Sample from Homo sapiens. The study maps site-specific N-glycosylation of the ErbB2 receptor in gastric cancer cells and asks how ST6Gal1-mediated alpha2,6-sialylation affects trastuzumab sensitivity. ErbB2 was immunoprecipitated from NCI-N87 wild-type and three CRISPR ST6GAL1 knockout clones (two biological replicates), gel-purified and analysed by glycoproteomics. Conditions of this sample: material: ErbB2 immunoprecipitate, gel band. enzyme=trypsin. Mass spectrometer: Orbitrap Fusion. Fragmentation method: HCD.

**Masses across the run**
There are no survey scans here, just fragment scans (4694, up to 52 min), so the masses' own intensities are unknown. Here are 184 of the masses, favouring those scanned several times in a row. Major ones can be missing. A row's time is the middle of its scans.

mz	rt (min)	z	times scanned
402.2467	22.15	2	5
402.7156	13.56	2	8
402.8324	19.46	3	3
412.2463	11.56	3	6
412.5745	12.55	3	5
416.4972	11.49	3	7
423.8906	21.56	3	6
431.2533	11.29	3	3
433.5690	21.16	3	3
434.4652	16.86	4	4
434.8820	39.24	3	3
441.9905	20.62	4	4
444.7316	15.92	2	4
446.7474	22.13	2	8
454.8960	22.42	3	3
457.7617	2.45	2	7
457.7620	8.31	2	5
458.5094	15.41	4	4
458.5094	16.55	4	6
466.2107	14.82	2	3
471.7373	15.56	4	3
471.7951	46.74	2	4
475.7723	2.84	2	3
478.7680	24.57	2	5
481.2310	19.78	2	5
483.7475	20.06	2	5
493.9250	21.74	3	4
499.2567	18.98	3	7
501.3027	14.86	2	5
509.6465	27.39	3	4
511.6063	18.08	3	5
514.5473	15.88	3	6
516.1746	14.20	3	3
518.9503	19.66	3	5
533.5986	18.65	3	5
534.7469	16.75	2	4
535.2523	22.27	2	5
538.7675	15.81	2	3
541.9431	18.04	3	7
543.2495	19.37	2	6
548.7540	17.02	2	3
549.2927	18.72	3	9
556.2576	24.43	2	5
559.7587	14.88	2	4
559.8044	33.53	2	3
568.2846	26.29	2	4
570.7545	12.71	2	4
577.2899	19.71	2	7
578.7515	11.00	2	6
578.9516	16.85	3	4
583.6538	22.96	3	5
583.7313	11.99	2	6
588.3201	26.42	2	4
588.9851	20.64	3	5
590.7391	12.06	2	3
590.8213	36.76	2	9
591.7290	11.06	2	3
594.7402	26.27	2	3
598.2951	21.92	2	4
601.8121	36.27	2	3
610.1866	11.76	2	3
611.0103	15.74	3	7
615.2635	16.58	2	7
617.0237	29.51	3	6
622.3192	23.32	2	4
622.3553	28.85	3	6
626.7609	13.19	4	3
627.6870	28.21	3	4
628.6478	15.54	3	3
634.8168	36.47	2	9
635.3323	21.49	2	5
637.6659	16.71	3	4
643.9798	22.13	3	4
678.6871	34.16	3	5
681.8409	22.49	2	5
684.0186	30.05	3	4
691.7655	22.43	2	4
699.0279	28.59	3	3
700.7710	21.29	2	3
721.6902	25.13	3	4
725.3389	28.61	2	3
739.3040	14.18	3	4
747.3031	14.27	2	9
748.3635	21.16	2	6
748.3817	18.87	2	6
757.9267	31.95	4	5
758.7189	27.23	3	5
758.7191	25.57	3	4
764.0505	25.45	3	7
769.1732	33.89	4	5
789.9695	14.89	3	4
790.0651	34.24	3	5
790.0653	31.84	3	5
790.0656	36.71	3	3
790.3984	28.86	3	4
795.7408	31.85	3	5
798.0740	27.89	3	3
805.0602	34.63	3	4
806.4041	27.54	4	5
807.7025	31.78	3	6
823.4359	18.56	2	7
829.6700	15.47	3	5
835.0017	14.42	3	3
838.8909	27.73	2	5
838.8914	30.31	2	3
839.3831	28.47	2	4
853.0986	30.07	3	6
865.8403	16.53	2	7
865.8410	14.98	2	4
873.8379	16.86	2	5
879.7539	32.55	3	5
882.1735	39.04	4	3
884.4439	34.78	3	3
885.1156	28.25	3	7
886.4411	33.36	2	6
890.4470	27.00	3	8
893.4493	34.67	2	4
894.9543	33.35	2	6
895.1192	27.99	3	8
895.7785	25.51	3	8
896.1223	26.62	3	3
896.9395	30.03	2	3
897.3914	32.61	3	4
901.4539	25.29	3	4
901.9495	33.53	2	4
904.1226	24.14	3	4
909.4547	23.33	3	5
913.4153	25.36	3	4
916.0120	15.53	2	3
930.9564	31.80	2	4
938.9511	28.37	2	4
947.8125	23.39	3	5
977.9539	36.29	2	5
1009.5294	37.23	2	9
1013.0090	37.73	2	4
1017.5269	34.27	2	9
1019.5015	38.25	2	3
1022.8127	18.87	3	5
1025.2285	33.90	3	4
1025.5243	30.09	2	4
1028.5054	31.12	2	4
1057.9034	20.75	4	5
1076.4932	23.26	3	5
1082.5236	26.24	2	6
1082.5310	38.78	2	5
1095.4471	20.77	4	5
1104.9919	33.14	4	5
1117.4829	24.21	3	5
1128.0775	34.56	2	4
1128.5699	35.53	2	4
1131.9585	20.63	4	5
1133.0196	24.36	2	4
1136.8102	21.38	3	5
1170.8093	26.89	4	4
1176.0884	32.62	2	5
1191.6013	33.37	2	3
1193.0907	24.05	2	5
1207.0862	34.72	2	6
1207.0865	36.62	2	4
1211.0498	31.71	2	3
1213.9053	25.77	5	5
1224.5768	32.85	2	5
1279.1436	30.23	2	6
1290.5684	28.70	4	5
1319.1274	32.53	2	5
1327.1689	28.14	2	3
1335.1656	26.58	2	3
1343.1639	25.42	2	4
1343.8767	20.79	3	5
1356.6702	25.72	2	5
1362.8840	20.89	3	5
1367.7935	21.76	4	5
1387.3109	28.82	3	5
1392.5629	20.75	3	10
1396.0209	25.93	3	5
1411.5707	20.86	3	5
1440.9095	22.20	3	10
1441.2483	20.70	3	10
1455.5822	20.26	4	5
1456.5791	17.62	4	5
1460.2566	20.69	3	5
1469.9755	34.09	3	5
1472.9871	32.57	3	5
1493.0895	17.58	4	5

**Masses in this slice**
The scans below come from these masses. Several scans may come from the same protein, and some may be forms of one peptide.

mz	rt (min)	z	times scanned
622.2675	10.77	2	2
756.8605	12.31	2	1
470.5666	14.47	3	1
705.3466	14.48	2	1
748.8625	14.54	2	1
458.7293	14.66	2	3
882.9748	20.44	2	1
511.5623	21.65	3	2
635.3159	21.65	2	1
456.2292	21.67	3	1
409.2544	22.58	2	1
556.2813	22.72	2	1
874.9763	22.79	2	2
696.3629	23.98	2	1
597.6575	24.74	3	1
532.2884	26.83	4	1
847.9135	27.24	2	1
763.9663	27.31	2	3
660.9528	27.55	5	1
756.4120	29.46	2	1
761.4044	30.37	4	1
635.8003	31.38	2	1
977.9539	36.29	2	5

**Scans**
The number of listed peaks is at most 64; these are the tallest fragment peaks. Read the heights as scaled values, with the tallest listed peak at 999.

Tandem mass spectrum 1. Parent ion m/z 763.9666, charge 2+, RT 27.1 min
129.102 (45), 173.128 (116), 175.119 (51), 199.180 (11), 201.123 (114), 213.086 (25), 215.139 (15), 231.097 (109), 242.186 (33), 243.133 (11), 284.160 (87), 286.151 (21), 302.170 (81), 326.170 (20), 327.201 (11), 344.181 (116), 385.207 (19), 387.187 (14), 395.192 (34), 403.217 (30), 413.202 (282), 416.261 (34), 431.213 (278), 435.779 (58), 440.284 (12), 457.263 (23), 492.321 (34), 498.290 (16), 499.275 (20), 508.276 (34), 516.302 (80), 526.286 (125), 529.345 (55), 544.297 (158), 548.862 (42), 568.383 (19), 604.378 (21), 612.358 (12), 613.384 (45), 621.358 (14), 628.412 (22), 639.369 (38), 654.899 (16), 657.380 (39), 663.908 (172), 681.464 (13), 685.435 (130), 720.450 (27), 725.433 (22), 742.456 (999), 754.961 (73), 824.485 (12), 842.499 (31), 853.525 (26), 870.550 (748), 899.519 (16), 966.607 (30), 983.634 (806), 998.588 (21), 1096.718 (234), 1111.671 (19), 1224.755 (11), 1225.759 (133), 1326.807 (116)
Candidate peptides: {"SLTEILKGGVLIQR": "confident, 99%"}
Protein: Receptor tyrosine-protein kinase erbB-2 (ERBB2, P04626)
What each peak is: 175.119 y1, 416.261 y3, 529.345 y4, 628.412 y5, 685.435 y6, 742.456 y7, 870.550 y8, 435.779 y8++, 983.634 y9, 492.321 y9++, 1096.718 y10, 548.862 y10++, 1225.759 y11, 613.384 y11++, 1326.807 y12, 663.908 y12++, 720.450 y13++, 201.123 b2, 302.170 b3, 431.213 b4, 544.297 b5, 657.380 b6, 842.499 b8, 899.519 b9, 998.588 b10, 1111.671 b11, 1224.755 b12, 286.151 y2-NH3, 725.433 y7-NH3, 853.525 y8-NH3, 966.607 y9-NH3, 654.899 y12-H2O++, 284.160 b3-H2O, 413.202 b4-H2O, 526.286 b5-H2O, 639.369 b6-H2O, 824.485 b8-H2O, 173.128 a2, 403.217 a4, 516.302 a5, 754.961 prec-H2O++, 213.086 int(TE-H2O), 215.139 int(LT), 231.097 int(TE), 242.186 int(LK), 243.133 int(EI), 326.170 int(LTE-H2O), 327.201 int(GGVL), 344.181 int(LTE), 457.263 int(LTEI)

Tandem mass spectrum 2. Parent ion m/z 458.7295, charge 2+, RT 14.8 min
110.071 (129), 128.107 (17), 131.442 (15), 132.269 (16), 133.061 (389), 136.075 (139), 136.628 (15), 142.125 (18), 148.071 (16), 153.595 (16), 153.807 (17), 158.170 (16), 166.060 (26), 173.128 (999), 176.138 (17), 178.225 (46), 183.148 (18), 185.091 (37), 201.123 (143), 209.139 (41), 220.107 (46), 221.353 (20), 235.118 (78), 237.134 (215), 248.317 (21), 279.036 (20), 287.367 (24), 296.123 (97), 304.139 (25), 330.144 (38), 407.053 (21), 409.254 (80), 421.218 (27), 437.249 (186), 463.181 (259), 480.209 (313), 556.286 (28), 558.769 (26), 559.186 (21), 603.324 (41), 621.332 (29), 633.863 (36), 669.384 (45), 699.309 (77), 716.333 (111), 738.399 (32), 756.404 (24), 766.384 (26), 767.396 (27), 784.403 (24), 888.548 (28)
Candidate peptides: {"SIVHPSYN": "probable, 90%"}
Protein: Serine protease 1 (PRSS1, P00760, Bos taurus), a common contaminant
What each peak is: 133.061 y1, 296.123 y2, 480.209 y4, 716.333 y6, 201.123 b2, 437.249 b4, 621.332 b6, 784.403 b7, 463.181 y4-NH3, 699.309 y6-NH3, 603.324 b6-H2O, 766.384 b7-H2O, 173.128 a2, 409.254 a4, 756.404 a7, 185.091 int(PS), 209.139 int(VH-CO), 235.118 int(HP), 237.134 int(VH), 421.218 int(VHPS), 110.071 immonium H, 136.075 immonium Y

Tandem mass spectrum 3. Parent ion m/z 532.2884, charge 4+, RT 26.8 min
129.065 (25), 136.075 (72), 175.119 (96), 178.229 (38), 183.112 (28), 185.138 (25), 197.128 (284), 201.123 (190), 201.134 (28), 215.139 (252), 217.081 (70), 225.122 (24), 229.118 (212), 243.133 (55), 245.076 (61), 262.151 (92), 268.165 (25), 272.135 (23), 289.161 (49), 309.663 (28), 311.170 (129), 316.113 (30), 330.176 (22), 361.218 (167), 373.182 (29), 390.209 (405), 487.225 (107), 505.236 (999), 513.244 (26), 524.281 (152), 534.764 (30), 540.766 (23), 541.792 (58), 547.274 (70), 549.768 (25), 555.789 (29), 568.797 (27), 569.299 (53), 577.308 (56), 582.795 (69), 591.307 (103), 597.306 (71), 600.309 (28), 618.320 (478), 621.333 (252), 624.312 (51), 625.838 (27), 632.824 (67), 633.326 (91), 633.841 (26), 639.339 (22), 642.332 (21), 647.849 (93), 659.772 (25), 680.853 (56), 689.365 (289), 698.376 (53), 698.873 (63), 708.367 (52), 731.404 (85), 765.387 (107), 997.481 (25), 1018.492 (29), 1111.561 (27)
Candidate peptides: {"DIFHKNNQLALTLIDTNR": "confident, 99%"}
Protein: Receptor tyrosine-protein kinase erbB-2 (ERBB2, P04626)
What each peak is: 175.119 y1, 289.161 y2, 390.209 y3, 505.236 y4, 618.320 y5, 309.663 y5++, 731.404 y6, 229.118 b2, 513.244 b4, 997.481 b8, 555.789 b9++, 591.307 b10++, 647.849 b11++, 698.376 b12++, 272.135 y2-NH3, 373.182 y3-NH3, 487.225 y4-H2O, 600.309 y5-H2O, 624.312 b5-NH3, 547.274 b9-NH3++, 582.795 b10-NH3++, 639.339 b11-NH3++, 689.365 b12-H2O++, 201.123 a2, 197.128 int(LT-H2O), 215.139 int(LT), 217.081 int(DT), 698.873 b12++ isotope

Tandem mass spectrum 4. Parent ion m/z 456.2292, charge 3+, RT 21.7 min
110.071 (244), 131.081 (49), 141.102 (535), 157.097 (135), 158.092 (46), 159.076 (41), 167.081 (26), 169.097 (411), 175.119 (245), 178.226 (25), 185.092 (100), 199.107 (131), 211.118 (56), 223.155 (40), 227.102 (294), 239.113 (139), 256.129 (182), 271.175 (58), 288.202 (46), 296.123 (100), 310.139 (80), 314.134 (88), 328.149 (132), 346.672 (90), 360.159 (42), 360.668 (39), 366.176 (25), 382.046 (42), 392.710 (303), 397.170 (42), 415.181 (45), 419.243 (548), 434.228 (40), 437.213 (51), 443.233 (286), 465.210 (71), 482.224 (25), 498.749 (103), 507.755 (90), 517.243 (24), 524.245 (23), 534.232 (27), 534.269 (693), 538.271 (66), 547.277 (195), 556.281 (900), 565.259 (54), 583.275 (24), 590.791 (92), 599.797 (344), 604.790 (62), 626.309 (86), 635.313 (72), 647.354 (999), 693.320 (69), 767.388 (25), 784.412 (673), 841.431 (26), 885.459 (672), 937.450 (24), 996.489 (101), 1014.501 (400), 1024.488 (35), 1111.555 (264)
Candidate peptides: {"PASPETHLDMLR": "confident, 99%"}
Protein: Receptor tyrosine-protein kinase erbB-2 (ERBB2, P04626)
What each peak is: 175.119 y1, 288.202 y2, 419.243 y3, 534.269 y4, 647.354 y5, 784.412 y6, 392.710 y6++, 885.459 y7, 443.233 y7++, 1014.501 y8, 507.755 y8++, 1111.555 y9, 556.281 y9++, 599.797 y10++, 635.313 y11++, 169.097 b2, 256.129 b3, 482.224 b5, 583.275 b6, 360.668 b7++, 158.092 y1-NH3, 271.175 y2-NH3, 517.243 y4-NH3, 767.388 y6-NH3, 434.228 y7-H2O++, 996.489 y8-H2O, 498.749 y8-H2O++, 547.277 y9-H2O++, 590.791 y10-H2O++, 626.309 y11-H2O++, 565.259 b6-H2O, 141.102 a2, 131.081 int(AS-CO), 157.097 int(SP-CO), 159.076 int(AS), 167.081 int(SP-H2O), 185.092 int(SP), 199.107 int(PE-CO), 211.118 int(TH-CO), 227.102 int(PE), 239.113 int(TH), 296.123 int(SPE-H2O), 310.139 int(PET-H2O), 314.134 int(SPE), 328.149 int(PET), 360.159 int(LDM), 366.176 int(HLD), 415.181 int(SPET), 465.210 int(PETH), 693.320 int(PETHLD), 110.071 immonium H

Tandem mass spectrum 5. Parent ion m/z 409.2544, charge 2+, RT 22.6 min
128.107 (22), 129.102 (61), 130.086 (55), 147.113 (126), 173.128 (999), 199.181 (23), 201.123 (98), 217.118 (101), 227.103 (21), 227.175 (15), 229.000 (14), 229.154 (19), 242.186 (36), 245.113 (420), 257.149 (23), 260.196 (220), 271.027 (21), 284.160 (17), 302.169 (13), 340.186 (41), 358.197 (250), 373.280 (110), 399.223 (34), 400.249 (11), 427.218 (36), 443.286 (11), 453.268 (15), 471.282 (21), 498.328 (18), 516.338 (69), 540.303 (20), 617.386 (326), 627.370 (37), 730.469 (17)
Compared with scan 1, this peptide measures about 709.42 Da lighter. Shared peaks include that scan's b2 and b3. Shifted by that mass: that scan's y11 to 516.338 (y4 here), y12 to 617.386 (y5 here).
Candidate peptides: {"SLTE(+14.02)ILK": "probable, 90%"}
Protein: Receptor tyrosine-protein kinase erbB-2 (ERBB2, P04626) (or a close relative)
What each peak is: 147.113 y1, 260.196 y2, 373.280 y3, 516.338 y4, 617.386 y5, 730.469 y6, 201.123 b2, 302.169 b3, 129.102 y1-H2O, 130.086 y1-NH3, 242.186 y2-H2O, 498.328 y4-H2O, 284.160 b3-H2O, 427.218 b4-H2O, 540.303 b5-H2O, 173.128 a2, 400.249 prec-H2O++, 199.181 int(IL-CO), 217.118 int(TE(+14.02)-CO), 227.103 int(TE(+14.02)-H2O), 227.175 int(IL), 229.154 int(E(+14.02)I-CO), 245.113 int(TE(+14.02)), 257.149 int(E(+14.02)I), 340.186 int(LTE(+14.02)-H2O), 358.197 int(LTE(+14.02)), 471.282 int(LTE(+14.02)I)

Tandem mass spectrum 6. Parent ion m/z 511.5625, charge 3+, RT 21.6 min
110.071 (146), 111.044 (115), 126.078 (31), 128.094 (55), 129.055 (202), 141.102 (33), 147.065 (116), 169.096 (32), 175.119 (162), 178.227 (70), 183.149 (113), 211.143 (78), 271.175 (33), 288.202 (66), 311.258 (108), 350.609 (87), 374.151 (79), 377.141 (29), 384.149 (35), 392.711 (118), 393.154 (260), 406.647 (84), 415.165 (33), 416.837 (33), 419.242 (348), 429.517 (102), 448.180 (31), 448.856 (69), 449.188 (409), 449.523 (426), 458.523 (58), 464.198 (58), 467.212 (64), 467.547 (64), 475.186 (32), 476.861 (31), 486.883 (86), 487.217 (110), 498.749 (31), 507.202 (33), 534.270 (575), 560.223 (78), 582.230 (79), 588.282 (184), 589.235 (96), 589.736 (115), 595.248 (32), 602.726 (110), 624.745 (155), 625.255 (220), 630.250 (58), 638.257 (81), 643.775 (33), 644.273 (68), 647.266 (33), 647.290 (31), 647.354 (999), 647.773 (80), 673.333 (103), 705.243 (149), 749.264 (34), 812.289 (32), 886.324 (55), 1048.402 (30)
Relative to scan 4, this peptide measures about 166.00 Da heavier. The peaks in common include that scan's y1, y2, y3, y4, y5 and y6++. Moved by the same mass: scan 4's b6 to 749.264 (b7 here).
Candidate peptides: {"LPASPETHLDMLR plus an iron(III) ion in place of three protons (+52.911 Da), site not determined": "probable, 90%"}
Protein: Receptor tyrosine-protein kinase erbB-2 (ERBB2, P04626)
What each peak is: 175.119 y1, 288.202 y2, 419.242 y3, 534.270 y4, 647.354 y5, 392.711 y6++, 211.143 b2, 749.264 b7, 886.324 b8, 271.175 y2-NH3, 183.149 a2, 110.071 immonium H

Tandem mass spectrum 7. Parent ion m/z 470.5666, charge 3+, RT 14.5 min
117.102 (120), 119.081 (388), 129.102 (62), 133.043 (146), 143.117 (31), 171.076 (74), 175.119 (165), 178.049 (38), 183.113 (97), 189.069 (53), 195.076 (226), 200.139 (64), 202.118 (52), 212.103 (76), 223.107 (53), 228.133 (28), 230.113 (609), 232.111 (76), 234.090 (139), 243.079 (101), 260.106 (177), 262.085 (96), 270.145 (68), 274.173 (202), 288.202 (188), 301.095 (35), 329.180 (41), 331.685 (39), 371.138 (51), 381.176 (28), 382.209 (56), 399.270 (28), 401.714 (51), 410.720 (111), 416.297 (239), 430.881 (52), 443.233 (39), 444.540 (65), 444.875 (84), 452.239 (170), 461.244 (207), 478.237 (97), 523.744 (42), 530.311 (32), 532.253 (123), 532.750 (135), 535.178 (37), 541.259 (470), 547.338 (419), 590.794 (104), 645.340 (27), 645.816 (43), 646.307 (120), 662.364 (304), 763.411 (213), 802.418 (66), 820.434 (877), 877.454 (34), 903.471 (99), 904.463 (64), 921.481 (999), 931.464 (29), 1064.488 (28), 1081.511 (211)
Candidate peptides: {"TQVC(+57.02)TGTDMKLR": "confident, 99%"}
Protein: Receptor tyrosine-protein kinase erbB-2 (ERBB2, P04626)
What each peak is: 175.119 y1, 288.202 y2, 416.297 y3, 547.338 y4, 274.173 y4++, 662.364 y5, 331.685 y5++, 763.411 y6, 382.209 y6++, 820.434 y7, 410.720 y7++, 921.481 y8, 461.244 y8++, 1081.511 y9, 541.259 y9++, 590.794 y10++, 230.113 b2, 329.180 b3, 399.270 y3-NH3, 200.139 y3-NH3++, 530.311 y4-NH3, 645.340 y5-NH3, 802.418 y7-H2O, 401.714 y7-H2O++, 903.471 y8-H2O, 452.239 y8-H2O++, 1064.488 y9-NH3, 532.253 y9-H2O++, 532.750 y9-NH3++, 645.816 y11-H2O++, 646.307 y11-NH3++, 212.103 b2-H2O, 202.118 a2, 228.133 int(QV), 232.111 int(VC(+57.02)-CO), 234.090 int(C(+57.02)T-CO), 260.106 int(VC(+57.02)), 262.085 int(C(+57.02)T), 133.043 immonium C(cam)

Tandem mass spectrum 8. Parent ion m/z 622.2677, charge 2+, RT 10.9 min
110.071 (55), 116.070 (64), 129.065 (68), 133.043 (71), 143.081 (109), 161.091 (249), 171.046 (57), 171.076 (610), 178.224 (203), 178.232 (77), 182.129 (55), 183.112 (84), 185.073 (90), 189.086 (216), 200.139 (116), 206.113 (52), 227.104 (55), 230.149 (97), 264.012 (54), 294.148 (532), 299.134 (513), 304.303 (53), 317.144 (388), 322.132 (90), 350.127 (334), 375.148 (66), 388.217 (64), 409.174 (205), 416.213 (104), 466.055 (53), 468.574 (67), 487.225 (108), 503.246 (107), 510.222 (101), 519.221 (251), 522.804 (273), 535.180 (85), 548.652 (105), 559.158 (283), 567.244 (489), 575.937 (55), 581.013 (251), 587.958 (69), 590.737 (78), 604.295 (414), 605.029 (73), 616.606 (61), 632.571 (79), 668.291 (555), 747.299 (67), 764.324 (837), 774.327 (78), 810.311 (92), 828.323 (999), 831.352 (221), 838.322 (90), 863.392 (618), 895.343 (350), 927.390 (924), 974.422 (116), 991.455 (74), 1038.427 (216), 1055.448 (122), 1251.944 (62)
Candidate peptides: {"STQVC(+57.02)TGTDM(+15.99)K": "confident, 99%"}
Protein: Receptor tyrosine-protein kinase erbB-2 (ERBB2, P04626)
What each peak is: 294.148 y2, 409.174 y3, 510.222 y4, 567.244 y5, 668.291 y6, 828.323 y7, 927.390 y8, 1055.448 y9, 189.086 b2, 317.144 b3, 416.213 b4, 230.149 y2-CH4SO, 503.246 y5-CH4SO, 604.295 y6-CH4SO, 764.324 y7-CH4SO, 810.311 y7-H2O, 863.392 y8-CH4SO, 991.455 y9-CH4SO, 1038.427 y9-NH3, 519.221 y9-H2O++, 171.076 b2-H2O, 299.134 b3-H2O, 161.091 a2, 388.217 a4, 375.148 int(TGTD), 133.043 immonium C(cam)

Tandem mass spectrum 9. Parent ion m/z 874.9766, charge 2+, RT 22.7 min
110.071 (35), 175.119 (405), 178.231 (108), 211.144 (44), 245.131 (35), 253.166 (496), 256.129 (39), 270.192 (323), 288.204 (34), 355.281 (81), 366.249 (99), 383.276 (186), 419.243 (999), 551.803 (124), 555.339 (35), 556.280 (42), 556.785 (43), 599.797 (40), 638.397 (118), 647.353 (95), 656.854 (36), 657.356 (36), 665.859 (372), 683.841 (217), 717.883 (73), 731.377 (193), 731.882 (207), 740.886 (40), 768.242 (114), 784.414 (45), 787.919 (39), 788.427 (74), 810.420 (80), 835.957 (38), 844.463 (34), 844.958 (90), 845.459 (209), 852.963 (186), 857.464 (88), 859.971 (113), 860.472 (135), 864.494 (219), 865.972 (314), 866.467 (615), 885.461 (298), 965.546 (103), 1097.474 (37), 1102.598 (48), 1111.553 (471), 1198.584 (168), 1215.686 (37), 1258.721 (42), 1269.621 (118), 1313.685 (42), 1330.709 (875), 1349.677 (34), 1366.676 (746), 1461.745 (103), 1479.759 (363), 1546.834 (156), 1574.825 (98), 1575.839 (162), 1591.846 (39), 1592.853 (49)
Against scan 4, this peptide measures about 382.27 Da heavier. Recurring here: that scan's y2, y3, y5, y6, y7, y9, y9++ and y10++. Shifted by that mass, divided by the ion's charge: scan 4's b3 to 638.397 (b6 here), b5 to 864.494 (b8 here), b6 to 965.546 (b9 here), b7++ to 551.803 (b10++ here).
Candidate peptides: {"LRLPASPETHLDMLR": "confident, 99%"}
Protein: Receptor tyrosine-protein kinase erbB-2 (ERBB2, P04626)
What each peak is: 175.119 y1, 288.204 y2, 419.243 y3, 647.353 y5, 784.414 y6, 885.461 y7, 1111.553 y9, 556.280 y9++, 1198.584 y10, 599.797 y10++, 1269.621 y11, 1366.676 y12, 683.841 y12++, 1479.759 y13, 270.192 b2, 383.276 b3, 638.397 b6, 864.494 b8, 965.546 b9, 1102.598 b10, 551.803 b10++, 1215.686 b11, 1330.709 b12, 665.859 b12++, 1461.745 b13, 731.377 b13++, 1574.825 b14, 787.919 b14++, 253.166 b2-NH3, 366.249 b3-NH3, 1313.685 b12-NH3, 656.854 b12-H2O++, 355.281 a3, 1546.834 a14, 865.972 prec-H2O++, 866.467 prec-NH3++, 211.144 int(LP), 245.131 int(ML), 256.129 int(PAS), 110.071 immonium H, 556.785 y9++ isotope, 657.356 b12-H2O++ isotope, 731.882 b13++ isotope, 1575.839 b14 isotope

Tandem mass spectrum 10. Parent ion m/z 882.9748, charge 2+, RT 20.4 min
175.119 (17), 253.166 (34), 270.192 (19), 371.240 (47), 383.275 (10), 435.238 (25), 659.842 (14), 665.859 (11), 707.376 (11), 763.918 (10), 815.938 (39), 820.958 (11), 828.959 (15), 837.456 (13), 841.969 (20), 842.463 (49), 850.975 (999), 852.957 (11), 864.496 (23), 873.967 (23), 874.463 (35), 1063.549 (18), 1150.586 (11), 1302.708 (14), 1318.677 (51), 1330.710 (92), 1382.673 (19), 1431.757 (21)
Against scan 9, this peptide measures about 16.00 Da heavier. Recurring here: scan 9's b2, b3, b8, b12, b12++ and y1. Shifted by that mass: that scan's y3 to 435.238, y12 to 1382.673.
Candidate peptides: {"LRLPASPETHLDM(+15.99)LR": "probable, 90%"}
Protein: Receptor tyrosine-protein kinase erbB-2 (ERBB2, P04626)
What each peak is: 175.119 y1, 435.238 y3, 1382.673 y12, 270.192 b2, 383.275 b3, 864.496 b8, 1330.710 b12, 665.859 b12++, 371.240 y3-CH4SO, 837.456 y7-CH4SO, 1063.549 y9-CH4SO, 1150.586 y10-CH4SO, 1318.677 y12-CH4SO, 1431.757 y13-CH4SO, 253.166 b2-NH3, 1302.708 a12, 850.975 prec-CH4SO++, 873.967 prec-H2O++, 874.463 prec-NH3++

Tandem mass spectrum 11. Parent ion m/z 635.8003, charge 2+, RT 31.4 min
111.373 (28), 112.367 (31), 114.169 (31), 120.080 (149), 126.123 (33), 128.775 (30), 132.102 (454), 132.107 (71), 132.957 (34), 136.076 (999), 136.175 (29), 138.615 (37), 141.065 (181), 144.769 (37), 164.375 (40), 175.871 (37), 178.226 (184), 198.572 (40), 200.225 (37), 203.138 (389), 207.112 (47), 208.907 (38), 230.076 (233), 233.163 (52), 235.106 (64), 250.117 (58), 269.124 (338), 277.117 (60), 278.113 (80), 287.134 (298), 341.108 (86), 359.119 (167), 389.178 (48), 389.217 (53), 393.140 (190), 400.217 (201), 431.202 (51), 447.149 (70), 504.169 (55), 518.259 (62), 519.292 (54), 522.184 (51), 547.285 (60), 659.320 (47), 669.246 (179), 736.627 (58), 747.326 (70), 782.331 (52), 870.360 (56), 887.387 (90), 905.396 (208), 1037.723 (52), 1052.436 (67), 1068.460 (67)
Candidate peptides: {"GTQLFEDNYAL": "confident, 99%"}
Protein: Receptor tyrosine-protein kinase erbB-2 (ERBB2, P04626)
What each peak is: 132.102 y1, 203.138 y2, 287.134 b3, 400.217 b4, 547.285 b5, 905.396 b8, 1068.460 b9, 141.065 b2-H2O, 269.124 b3-H2O, 887.387 b8-H2O, 519.292 a5, 207.112 int(YA-CO), 230.076 int(DN), 235.106 int(YA), 250.117 int(NY-CO), 277.117 int(FE), 278.113 int(NY), 341.108 int(EDN-H2O), 359.119 int(EDN), 389.217 int(QLF), 393.140 int(DNY), 518.259 int(QLFE), 522.184 int(EDNY), 120.080 immonium F, 136.076 immonium Y

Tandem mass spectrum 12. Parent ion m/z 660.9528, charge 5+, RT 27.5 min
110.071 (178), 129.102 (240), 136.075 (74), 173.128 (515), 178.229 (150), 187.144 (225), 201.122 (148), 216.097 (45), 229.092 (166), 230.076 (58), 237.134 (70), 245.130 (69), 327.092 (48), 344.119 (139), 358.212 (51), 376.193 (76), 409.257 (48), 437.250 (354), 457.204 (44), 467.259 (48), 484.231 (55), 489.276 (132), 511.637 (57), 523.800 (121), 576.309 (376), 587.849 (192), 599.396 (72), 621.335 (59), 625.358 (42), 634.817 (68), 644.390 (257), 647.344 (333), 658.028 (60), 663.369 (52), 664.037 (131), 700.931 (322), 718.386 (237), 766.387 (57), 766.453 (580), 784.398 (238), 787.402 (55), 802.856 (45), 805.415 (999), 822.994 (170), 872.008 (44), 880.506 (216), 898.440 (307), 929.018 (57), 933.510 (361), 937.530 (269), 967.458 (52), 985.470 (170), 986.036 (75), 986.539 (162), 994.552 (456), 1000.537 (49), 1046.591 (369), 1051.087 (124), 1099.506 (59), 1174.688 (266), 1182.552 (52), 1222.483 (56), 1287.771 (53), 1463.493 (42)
Relative to scan 2, this peptide measures about 2384.28 Da heavier. Recurring here: that scan's b2, b4, b6 and b7.
Candidate peptides: {"SIVHPSYNSNTLNNDIMLIKLKSAASLNSR": "confident, 99%"}
Protein: Serine protease 1 (PRSS1, P00760, Bos taurus), a common contaminant
What each peak is: 376.193 y3, 489.276 y4, 576.309 y5, 647.344 y6, 718.386 y7, 805.415 y8, 933.510 y9, 467.259 y9++, 1046.591 y10, 523.800 y10++, 1174.688 y11, 587.849 y11++, 1287.771 y12, 644.390 y12++, 700.931 y13++, 766.453 y14++, 822.994 y15++, 880.506 y16++, 937.530 y17++, 625.358 y17+++, 994.552 y18++, 663.369 y18+++, 1051.087 y19++, 201.122 b2, 437.250 b4, 621.335 b6, 784.398 b7, 898.440 b8, 985.470 b9, 1099.506 b10, 787.402 y8-H2O, 929.018 y17-NH3++, 986.036 y18-NH3++, 766.387 b7-H2O, 967.458 b9-H2O, 484.231 b9-H2O++, 1182.552 b11-H2O, 173.128 a2, 409.257 a4, 216.097 int(NT), 229.092 int(NN), 230.076 int(ND), 237.134 int(VH), 245.130 int(IM), 344.119 int(NND), 358.212 int(IML), 457.204 int(LNND), 110.071 immonium H, 136.075 immonium Y, 986.539 y18-NH3++ isotope

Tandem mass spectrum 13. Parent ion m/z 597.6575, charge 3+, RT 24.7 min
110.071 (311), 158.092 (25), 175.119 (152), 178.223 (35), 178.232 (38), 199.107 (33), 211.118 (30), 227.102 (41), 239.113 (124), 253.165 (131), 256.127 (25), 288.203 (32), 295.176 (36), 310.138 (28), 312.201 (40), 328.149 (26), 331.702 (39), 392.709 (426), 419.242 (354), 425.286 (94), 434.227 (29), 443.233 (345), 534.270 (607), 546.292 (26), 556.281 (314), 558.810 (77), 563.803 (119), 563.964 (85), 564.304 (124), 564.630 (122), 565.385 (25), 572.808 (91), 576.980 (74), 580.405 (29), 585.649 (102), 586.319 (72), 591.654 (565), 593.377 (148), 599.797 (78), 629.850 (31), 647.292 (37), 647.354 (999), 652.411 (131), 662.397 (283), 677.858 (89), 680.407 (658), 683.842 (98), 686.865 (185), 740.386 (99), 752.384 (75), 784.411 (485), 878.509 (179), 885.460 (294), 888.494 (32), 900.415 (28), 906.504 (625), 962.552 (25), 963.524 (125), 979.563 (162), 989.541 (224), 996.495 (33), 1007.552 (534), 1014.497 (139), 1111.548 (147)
Relative to scan 9, the neutral mass is about 42.01 Da heavier. Recurring here: scan 9's y3, y5, y6, y7, y9, y9++, y10++ and y12++. Moved by the same mass: that scan's b2 to 312.201, b3 to 425.286, b6 to 680.407, b8 to 906.504, b9 to 1007.552.
Candidate peptides: {"(+42.01)-LRLPASPETHLDMLR": "likely, 80%"}
Protein: Receptor tyrosine-protein kinase erbB-2 (ERBB2, P04626), if the peptide is right
What each peak is: 175.119 y1, 288.203 y2, 419.242 y3, 534.270 y4, 647.354 y5, 784.411 y6, 392.709 y6++, 885.460 y7, 443.233 y7++, 1014.497 y8, 1111.548 y9, 556.281 y9++, 599.797 y10++, 683.842 y12++, 740.386 y13++, 312.201 b2, 425.286 b3, 593.377 b5, 680.407 b6, 906.504 b8, 1007.552 b9, 572.808 b10++, 686.865 b12++, 752.384 b13++, 158.092 y1-NH3, 434.227 y7-H2O++, 996.495 y8-H2O, 295.176 b2-NH3, 662.397 b6-H2O, 331.702 b6-H2O++, 888.494 b8-H2O, 989.541 b9-H2O, 563.803 b10-H2O++, 677.858 b12-H2O++, 565.385 a5, 652.411 a6, 878.509 a8, 591.654 prec-H2O+++, 199.107 int(PE-CO), 211.118 int(TH-CO), 227.102 int(PE), 239.113 int(TH), 256.127 int(PAS), 310.138 int(PET-H2O), 328.149 int(PET), 110.071 immonium H, 564.304 b10-H2O++ isotope

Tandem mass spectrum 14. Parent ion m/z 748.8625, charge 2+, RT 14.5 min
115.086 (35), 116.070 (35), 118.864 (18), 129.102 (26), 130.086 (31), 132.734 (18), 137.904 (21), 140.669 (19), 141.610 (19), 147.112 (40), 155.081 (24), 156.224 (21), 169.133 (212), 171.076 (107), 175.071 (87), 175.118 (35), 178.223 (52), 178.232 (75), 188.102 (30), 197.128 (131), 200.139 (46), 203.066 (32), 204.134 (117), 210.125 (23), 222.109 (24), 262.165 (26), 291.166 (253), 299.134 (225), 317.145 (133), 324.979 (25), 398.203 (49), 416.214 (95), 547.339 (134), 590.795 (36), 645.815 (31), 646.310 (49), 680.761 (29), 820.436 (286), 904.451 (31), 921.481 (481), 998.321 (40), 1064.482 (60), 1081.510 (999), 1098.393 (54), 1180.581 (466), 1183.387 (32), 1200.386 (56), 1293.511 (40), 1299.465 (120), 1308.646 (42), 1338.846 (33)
Against scan 7, the neutral mass is about 87.03 Da heavier. Recurring here: that scan's y1, y4, y7, y8, y9 and y10++. Shifted by that mass: scan 7's b2 to 317.145 (b3 here), b3 to 416.214 (b4 here).
Candidate peptides: {"STQVC(+57.02)TGTDMKLR": "confident, 99%"}
Protein: Receptor tyrosine-protein kinase erbB-2 (ERBB2, P04626)
What each peak is: 175.118 y1, 547.339 y4, 820.436 y7, 921.481 y8, 1081.510 y9, 1180.581 y10, 590.795 y10++, 1308.646 y11, 317.145 b3, 416.214 b4, 904.451 y8-NH3, 1064.482 y9-NH3, 645.815 y11-H2O++, 646.310 y11-NH3++, 171.076 b2-H2O, 299.134 b3-H2O, 398.203 b4-H2O

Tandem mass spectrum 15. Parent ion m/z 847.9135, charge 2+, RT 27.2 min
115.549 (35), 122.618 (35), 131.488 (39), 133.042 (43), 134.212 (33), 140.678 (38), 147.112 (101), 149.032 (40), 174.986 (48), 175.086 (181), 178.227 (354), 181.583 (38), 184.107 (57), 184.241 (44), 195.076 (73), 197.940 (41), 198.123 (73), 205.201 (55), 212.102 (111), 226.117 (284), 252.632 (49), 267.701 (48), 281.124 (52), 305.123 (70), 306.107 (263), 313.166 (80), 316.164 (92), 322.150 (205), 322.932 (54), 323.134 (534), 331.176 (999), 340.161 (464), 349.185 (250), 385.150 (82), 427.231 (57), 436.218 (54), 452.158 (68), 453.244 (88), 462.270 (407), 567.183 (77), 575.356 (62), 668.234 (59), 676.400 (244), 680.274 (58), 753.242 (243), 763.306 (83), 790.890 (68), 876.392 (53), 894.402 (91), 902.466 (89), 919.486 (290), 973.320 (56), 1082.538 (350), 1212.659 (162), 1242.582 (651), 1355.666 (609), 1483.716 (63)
Candidate peptides: {"NPQLC(+57.02)YQDTILW(+15.99)K": "probable, 90%"}
Protein: Receptor tyrosine-protein kinase erbB-2 (ERBB2, P04626)
What each peak is: 147.112 y1, 349.185 y2, 462.270 y3, 575.356 y4, 676.400 y5, 919.486 y7, 1082.538 y8, 1242.582 y9, 1355.666 y10, 1483.716 y11, 790.890 y12++, 212.102 b2, 340.161 b3, 453.244 b4, 331.176 y2-H2O, 902.466 y7-NH3, 195.076 b2-NH3, 322.150 b3-H2O, 323.134 b3-NH3, 436.218 b4-NH3, 184.107 a2, 198.123 int(PQ-CO), 226.117 int(PQ), 316.164 int(LW(+15.99)), 452.158 int(C(+57.02)YQ), 567.183 int(C(+57.02)YQD), 133.042 immonium C(cam)

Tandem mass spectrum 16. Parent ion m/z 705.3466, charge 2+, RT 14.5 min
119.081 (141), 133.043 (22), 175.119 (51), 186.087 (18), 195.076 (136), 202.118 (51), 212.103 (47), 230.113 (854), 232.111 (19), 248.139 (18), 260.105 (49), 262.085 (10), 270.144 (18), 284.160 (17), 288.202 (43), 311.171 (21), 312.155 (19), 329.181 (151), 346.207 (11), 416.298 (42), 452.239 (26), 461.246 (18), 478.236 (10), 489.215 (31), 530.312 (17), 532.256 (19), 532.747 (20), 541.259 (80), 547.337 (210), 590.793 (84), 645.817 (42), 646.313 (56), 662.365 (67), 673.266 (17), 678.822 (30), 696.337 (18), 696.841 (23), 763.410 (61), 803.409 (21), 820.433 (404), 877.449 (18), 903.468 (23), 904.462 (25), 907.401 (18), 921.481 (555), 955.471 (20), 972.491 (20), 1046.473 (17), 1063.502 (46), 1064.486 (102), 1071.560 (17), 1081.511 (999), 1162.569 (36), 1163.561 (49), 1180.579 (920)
Same neutral mass as scan 7, in a different charge state and at about the same time. The peaks in common include that scan's y5, y6, y7, y8, y8++, y9, y9++ and y10++.
Candidate peptides: {"TQVC(+57.02)TGTDMKLR": "confident, 99%"}
Protein: Receptor tyrosine-protein kinase erbB-2 (ERBB2, P04626)
What each peak is: 175.119 y1, 288.202 y2, 416.298 y3, 547.337 y4, 662.365 y5, 763.410 y6, 820.433 y7, 921.481 y8, 461.246 y8++, 1081.511 y9, 541.259 y9++, 1180.579 y10, 590.793 y10++, 230.113 b2, 329.181 b3, 489.215 b4, 530.312 y4-NH3, 803.409 y7-NH3, 903.468 y8-H2O, 904.462 y8-NH3, 452.239 y8-H2O++, 1063.502 y9-H2O, 1064.486 y9-NH3, 532.256 y9-H2O++, 532.747 y9-NH3++, 1162.569 y10-H2O, 1163.561 y10-NH3, 645.817 y11-H2O++, 646.313 y11-NH3++, 212.103 b2-H2O, 311.171 b3-H2O, 312.155 b3-NH3, 202.118 a2, 696.337 prec-H2O++, 232.111 int(VC(+57.02)-CO), 260.105 int(VC(+57.02)), 262.085 int(C(+57.02)T), 133.043 immonium C(cam), 696.841 prec-H2O++ isotope

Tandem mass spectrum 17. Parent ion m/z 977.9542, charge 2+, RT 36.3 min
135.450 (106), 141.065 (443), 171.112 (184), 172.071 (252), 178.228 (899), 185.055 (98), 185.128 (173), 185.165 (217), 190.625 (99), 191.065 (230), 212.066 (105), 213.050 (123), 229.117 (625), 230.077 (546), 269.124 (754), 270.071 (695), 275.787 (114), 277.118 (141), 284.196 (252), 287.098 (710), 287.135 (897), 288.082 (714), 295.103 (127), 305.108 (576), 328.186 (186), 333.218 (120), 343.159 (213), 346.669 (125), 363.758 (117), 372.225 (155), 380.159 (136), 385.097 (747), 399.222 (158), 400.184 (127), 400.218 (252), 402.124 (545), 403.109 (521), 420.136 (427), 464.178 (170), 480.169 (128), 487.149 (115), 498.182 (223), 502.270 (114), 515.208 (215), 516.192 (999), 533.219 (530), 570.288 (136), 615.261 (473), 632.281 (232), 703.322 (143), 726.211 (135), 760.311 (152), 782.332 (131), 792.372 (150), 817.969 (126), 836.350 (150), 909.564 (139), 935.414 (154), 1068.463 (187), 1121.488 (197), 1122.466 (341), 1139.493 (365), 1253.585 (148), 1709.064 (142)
Against scan 11, this peptide measures about 684.31 Da heavier. Recurring here: that scan's b3, b4 and b9.
Candidate peptides: {"GTQLFEDNYALAVLDNGD": "confident, 99%"}
Protein: Receptor tyrosine-protein kinase erbB-2 (ERBB2, P04626)
What each peak is: 191.065 y2, 305.108 y3, 420.136 y4, 533.219 y5, 632.281 y6, 703.322 y7, 287.135 b3, 400.218 b4, 1068.463 b9, 1139.493 b10, 287.098 y3-H2O, 288.082 y3-NH3, 402.124 y4-H2O, 403.109 y4-NH3, 515.208 y5-H2O, 516.192 y5-NH3, 615.261 y6-NH3, 141.065 b2-H2O, 269.124 b3-H2O, 1121.488 b10-H2O, 1122.466 b10-NH3, 372.225 a4, 171.112 int(AV), 172.071 int(NG), 185.128 int(AL), 229.117 int(LD), 230.077 int(DN), 277.118 int(FE), 284.196 int(LAV), 328.186 int(VLD), 343.159 int(LDN), 399.222 int(AVLD), 400.184 int(LDNG), 464.178 int(DNYA)

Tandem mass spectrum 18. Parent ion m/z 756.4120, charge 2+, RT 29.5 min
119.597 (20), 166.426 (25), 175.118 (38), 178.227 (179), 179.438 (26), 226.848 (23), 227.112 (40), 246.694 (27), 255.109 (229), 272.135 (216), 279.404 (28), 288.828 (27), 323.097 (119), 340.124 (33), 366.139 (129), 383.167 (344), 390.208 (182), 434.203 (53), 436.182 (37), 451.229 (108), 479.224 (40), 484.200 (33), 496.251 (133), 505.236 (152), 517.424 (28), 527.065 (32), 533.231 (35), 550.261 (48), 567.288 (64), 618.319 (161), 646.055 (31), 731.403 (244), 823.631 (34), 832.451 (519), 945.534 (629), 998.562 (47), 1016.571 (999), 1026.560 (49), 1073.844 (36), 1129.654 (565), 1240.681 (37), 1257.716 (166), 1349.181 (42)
Against scan 3, the neutral mass is about 614.32 Da lighter. The peaks in common include that scan's y1, y3, y4, y5 and y6. Shifted by that mass: scan 3's b8 to 383.167 (b3 here).
Candidate peptides: {"(+26.02)-NNQLALTLIDTNR": "likely, 70%"}
Protein: Receptor tyrosine-protein kinase erbB-2 (ERBB2, P04626), if the peptide is right
What each peak is: 175.118 y1, 390.208 y3, 505.236 y4, 618.319 y5, 731.403 y6, 832.451 y7, 945.534 y8, 1016.571 y9, 1129.654 y10, 1257.716 y11, 255.109 b2, 383.167 b3, 496.251 b4, 567.288 b5, 272.135 y2-NH3, 998.562 y9-H2O, 1240.681 y11-NH3, 366.139 b3-NH3, 479.224 b4-NH3, 550.261 b5-NH3, 227.112 a2

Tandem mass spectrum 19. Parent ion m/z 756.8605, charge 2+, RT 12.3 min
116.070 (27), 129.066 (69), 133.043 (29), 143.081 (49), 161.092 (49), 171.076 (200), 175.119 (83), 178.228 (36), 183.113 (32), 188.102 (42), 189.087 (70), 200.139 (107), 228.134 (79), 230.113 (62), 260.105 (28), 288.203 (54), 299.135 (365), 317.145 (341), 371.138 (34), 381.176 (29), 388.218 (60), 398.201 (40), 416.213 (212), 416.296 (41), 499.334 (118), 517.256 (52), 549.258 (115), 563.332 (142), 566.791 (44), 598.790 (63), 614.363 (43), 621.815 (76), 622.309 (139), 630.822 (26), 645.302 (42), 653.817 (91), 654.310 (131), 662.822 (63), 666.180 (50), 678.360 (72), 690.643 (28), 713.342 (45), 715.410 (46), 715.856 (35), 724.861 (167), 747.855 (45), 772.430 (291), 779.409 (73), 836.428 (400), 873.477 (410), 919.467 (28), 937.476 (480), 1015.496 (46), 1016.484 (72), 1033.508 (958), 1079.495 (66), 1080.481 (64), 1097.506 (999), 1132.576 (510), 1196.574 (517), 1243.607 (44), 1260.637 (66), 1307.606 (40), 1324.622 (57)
Compared with scan 14, this peptide measures about 16.00 Da heavier. The peaks in common include scan 14's b3, b4 and y1. Moved by the same mass: scan 14's y4 to 563.332, y7 to 836.428, y8 to 937.476, y9 to 1097.506, y10 to 1196.574.
Candidate peptides: {"STQVC(+57.02)TGTDM(+15.99)KLR": "confident, 99%"}
Protein: Receptor tyrosine-protein kinase erbB-2 (ERBB2, P04626)
What each peak is: 175.119 y1, 288.203 y2, 416.296 y3, 563.332 y4, 678.360 y5, 779.409 y6, 836.428 y7, 937.476 y8, 1097.506 y9, 549.258 y9++, 1196.574 y10, 598.790 y10++, 1324.622 y11, 662.822 y11++, 713.342 y12++, 189.087 b2, 317.145 b3, 416.213 b4, 499.334 y4-CH4SO, 614.363 y5-CH4SO, 715.410 y6-CH4SO, 772.430 y7-CH4SO, 873.477 y8-CH4SO, 919.467 y8-H2O, 1033.508 y9-CH4SO, 1079.495 y9-H2O, 1080.481 y9-NH3, 517.256 y9-CH4SO++, 1132.576 y10-CH4SO, 566.791 y10-CH4SO++, 1260.637 y11-CH4SO, 1307.606 y11-NH3, 630.822 y11-CH4SO++, 653.817 y11-H2O++, 654.310 y11-NH3++, 171.076 b2-H2O, 299.135 b3-H2O, 398.201 b4-H2O, 161.092 a2, 388.218 a4, 724.861 prec-CH4SO++, 747.855 prec-H2O++, 200.139 int(QV-CO), 228.134 int(QV), 230.113 int(TQ), 260.105 int(VC(+57.02)), 133.043 immonium C(cam)

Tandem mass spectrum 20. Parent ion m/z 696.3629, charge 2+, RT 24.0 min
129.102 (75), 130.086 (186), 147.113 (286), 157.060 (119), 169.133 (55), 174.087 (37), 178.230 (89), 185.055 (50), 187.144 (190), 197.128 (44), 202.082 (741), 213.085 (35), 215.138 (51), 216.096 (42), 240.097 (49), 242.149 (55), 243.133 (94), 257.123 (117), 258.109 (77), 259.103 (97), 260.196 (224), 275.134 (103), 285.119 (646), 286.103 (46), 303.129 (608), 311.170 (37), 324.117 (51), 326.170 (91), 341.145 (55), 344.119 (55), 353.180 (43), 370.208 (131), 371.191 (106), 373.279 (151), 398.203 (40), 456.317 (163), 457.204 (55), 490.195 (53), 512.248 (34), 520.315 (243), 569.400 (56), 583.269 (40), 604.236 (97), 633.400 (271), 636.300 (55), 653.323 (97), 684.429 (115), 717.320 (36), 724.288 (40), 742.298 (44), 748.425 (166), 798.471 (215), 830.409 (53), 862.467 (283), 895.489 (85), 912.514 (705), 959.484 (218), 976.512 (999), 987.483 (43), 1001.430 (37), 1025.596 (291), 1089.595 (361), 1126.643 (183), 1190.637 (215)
Candidate peptides: {"SNTLNNDIM(+15.99)LIK": "confident, 99%"}
Protein: Serine protease 1 (PRSS1, P00760, Bos taurus), a common contaminant
What each peak is: 147.113 y1, 260.196 y2, 373.279 y3, 520.315 y4, 633.400 y5, 748.425 y6, 862.467 y7, 976.512 y8, 1089.595 y9, 1190.637 y10, 202.082 b2, 303.129 b3, 129.102 y1-H2O, 130.086 y1-NH3, 456.317 y4-CH4SO, 569.400 y5-CH4SO, 684.429 y6-CH4SO, 798.471 y7-CH4SO, 912.514 y8-CH4SO, 959.484 y8-NH3, 1025.596 y9-CH4SO, 1126.643 y10-CH4SO, 185.055 b2-NH3, 285.119 b3-H2O, 286.103 b3-NH3, 398.203 b4-H2O, 512.248 b5-H2O, 742.298 b7-NH3, 1001.430 b9-H2O, 174.087 a2, 275.134 a3, 187.144 int(TL-CO), 197.128 int(TL-H2O), 215.138 int(TL), 216.096 int(NT), 344.119 int(NND), 457.204 int(LNND), 490.195 int(NDIM(+15.99))

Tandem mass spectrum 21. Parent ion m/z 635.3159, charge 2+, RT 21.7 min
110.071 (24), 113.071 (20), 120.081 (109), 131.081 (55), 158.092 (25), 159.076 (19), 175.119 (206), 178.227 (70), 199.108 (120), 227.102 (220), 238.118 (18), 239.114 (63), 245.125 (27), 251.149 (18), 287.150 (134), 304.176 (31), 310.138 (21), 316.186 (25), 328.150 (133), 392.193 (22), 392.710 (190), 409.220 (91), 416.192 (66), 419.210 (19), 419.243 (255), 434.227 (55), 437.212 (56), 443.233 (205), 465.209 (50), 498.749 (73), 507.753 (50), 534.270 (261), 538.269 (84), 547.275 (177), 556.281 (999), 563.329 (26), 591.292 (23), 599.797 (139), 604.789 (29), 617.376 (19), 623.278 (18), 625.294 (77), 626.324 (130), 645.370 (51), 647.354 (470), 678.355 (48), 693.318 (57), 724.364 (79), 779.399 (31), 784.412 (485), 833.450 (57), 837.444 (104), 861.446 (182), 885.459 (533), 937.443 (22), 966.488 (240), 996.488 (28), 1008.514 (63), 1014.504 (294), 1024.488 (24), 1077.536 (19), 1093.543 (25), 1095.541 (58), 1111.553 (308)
Against scan 4, this peptide measures about 97.05 Da lighter. The peaks in common include scan 4's y6++, y7, y7++, y8, y8++, y9, y9++ and y10++. Shifted by that mass: scan 4's b3 to 159.076 (b2 here).
Candidate peptides: {"ASPETHLDMLR": "confident, 99%"}
Protein: Receptor tyrosine-protein kinase erbB-2 (ERBB2, P04626)
What each peak is: 175.119 y1, 419.243 y3, 534.270 y4, 647.354 y5, 784.412 y6, 392.710 y6++, 885.459 y7, 443.233 y7++, 1014.504 y8, 507.753 y8++, 1111.553 y9, 556.281 y9++, 599.797 y10++, 159.076 b2, 623.278 b6, 158.092 y1-NH3, 434.227 y7-H2O++, 996.488 y8-H2O, 498.749 y8-H2O++, 1093.543 y9-H2O, 547.275 y9-H2O++, 238.118 b3-H2O, 131.081 a2, 199.108 int(PE-CO), 227.102 int(PE), 239.114 int(TH), 251.149 int(HL), 310.138 int(PET-H2O), 328.150 int(PET), 465.209 int(PETH), 693.318 int(PETHLD), 110.071 immonium H

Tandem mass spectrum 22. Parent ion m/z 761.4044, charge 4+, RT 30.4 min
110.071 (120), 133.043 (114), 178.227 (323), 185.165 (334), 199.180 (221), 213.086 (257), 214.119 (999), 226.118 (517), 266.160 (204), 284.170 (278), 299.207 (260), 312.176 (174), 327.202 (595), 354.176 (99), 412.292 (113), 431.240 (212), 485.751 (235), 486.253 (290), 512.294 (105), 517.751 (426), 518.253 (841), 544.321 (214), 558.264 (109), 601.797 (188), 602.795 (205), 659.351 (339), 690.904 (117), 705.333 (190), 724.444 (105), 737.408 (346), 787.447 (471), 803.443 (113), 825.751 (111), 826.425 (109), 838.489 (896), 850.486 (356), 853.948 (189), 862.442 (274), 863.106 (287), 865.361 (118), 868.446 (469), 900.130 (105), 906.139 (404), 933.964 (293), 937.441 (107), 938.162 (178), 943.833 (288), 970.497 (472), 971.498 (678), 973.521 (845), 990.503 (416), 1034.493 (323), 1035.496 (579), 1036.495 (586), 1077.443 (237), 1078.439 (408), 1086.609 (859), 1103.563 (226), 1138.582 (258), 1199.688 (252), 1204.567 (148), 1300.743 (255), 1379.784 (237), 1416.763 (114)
Candidate peptides: {"GGVLIQRNPQLC(+57.02)YQDTILWKDIFHK": "confident, 99%"}
Protein: Receptor tyrosine-protein kinase erbB-2 (ERBB2, P04626)
What each peak is: 284.170 y2, 431.240 y3, 544.321 y4, 659.351 y5, 787.447 y6, 973.521 y7, 1086.609 y8, 1199.688 y9, 1300.743 y10, 853.948 y13++, 933.964 y14++, 990.503 y15++, 825.751 y19+++, 868.446 y20+++, 906.139 y21+++, 943.833 y22+++, 214.119 b3, 327.202 b4, 724.444 b7, 838.489 b8, 266.160 y2-H2O, 970.497 b17-NH3++, 299.207 a4, 226.118 int(PQ), 512.294 int(IQRN), 110.071 immonium H, 133.043 immonium C(cam)

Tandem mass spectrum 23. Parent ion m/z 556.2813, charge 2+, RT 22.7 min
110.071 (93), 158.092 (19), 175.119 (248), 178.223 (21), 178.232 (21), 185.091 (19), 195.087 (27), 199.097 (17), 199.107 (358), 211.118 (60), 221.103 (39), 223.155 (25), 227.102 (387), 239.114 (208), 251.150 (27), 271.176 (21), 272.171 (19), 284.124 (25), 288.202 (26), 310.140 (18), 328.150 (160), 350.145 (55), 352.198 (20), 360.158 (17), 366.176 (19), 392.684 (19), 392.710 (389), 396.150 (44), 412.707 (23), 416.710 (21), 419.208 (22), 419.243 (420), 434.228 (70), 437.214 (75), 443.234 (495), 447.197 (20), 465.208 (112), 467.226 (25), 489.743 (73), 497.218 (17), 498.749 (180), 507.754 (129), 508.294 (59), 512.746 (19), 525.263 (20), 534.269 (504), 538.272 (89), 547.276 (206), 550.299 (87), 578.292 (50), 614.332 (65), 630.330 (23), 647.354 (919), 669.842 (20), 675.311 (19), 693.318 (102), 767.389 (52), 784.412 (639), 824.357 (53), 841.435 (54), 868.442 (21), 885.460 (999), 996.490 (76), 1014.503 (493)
Against scan 21, the neutral mass is about 158.07 Da lighter. The peaks in common include scan 21's y4, y5, y6, y6++, y7, y7++, y8 and y8++. Moved by the same mass: scan 21's b6 to 465.208 (b4 here).
Candidate peptides: {"PETHLDMLR": "confident, 99%"}
Protein: Receptor tyrosine-protein kinase erbB-2 (ERBB2, P04626)
What each peak is: 175.119 y1, 288.202 y2, 419.243 y3, 534.269 y4, 647.354 y5, 784.412 y6, 392.710 y6++, 885.460 y7, 443.234 y7++, 1014.503 y8, 507.754 y8++, 227.102 b2, 328.150 b3, 465.208 b4, 578.292 b5, 693.318 b6, 824.357 b7, 158.092 y1-NH3, 271.176 y2-NH3, 630.330 y5-NH3, 767.389 y6-NH3, 434.228 y7-H2O++, 996.490 y8-H2O, 498.749 y8-H2O++, 310.140 b3-H2O, 447.197 b4-H2O, 675.311 b6-H2O, 199.107 a2, 437.214 a4, 550.299 a5, 547.276 prec-H2O++, 211.118 int(TH-CO), 221.103 int(TH-H2O), 223.155 int(HL-CO), 239.114 int(TH), 251.150 int(HL), 352.198 int(THL), 360.158 int(LDM), 366.176 int(HLD), 467.226 int(THLD), 497.218 int(HLDM), 110.071 immonium H

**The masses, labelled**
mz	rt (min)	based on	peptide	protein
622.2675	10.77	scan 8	STQVC(+57.02)TGTDM(+15.99)K	ERBB2
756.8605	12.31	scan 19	STQVC(+57.02)TGTDM(+15.99)KLR	ERBB2
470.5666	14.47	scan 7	TQVC(+57.02)TGTDMKLR	ERBB2
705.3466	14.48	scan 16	TQVC(+57.02)TGTDMKLR	ERBB2
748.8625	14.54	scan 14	STQVC(+57.02)TGTDMKLR	ERBB2
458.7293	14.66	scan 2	SIVHPSYN	PRSS1 of Bos taurus, a contaminant
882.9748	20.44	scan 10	LRLPASPETHLDM(+15.99)LR	ERBB2
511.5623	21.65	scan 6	LPASPETHLDMLR with an iron(III) ion in place of three protons (+52.911 Da); the site is not settled	ERBB2
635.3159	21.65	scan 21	ASPETHLDMLR	ERBB2
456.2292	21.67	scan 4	PASPETHLDMLR	ERBB2
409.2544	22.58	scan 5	SLTE(+14.02)ILK	ERBB2 (or a close relative)
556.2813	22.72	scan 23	PETHLDMLR	ERBB2
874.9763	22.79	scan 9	LRLPASPETHLDMLR	ERBB2
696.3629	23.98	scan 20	SNTLNNDIM(+15.99)LIK	PRSS1 of Bos taurus, a contaminant
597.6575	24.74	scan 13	(+42.01)-LRLPASPETHLDMLR (uncertain)	ERBB2, if the peptide is right
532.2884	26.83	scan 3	DIFHKNNQLALTLIDTNR	ERBB2
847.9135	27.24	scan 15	NPQLC(+57.02)YQDTILW(+15.99)K	ERBB2
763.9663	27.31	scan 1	SLTEILKGGVLIQR	ERBB2
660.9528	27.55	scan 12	SIVHPSYNSNTLNNDIMLIKLKSAASLNSR	PRSS1 of Bos taurus, a contaminant
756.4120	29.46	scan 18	(+26.02)-NNQLALTLIDTNR (uncertain)	ERBB2, if the peptide is right
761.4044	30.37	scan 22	GGVLIQRNPQLC(+57.02)YQDTILWKDIFHK	ERBB2
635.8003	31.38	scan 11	GTQLFEDNYAL	ERBB2
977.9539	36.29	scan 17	GTQLFEDNYALAVLDNGD	ERBB2

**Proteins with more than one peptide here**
- Scans 1, 3, 4, 5, 6, 7, 8, 9, 10, 11, 14, 15, 16, 17, 19, 21, 22 and 23: 15 peptides of Receptor tyrosine-protein kinase erbB-2 (ERBB2, P04626). These scans cover residues 22-47, 104-121 and 144-188 of its 1255 residues. 1 of the peptides could also come from a close relative. Scans 13 and 18 may belong here too.
- Scans 2, 12 and 20: 3 peptides of Serine protease 1 (PRSS1, P00760, Bos taurus), a common contaminant. These scans cover residues 93-122 of its 246 residues.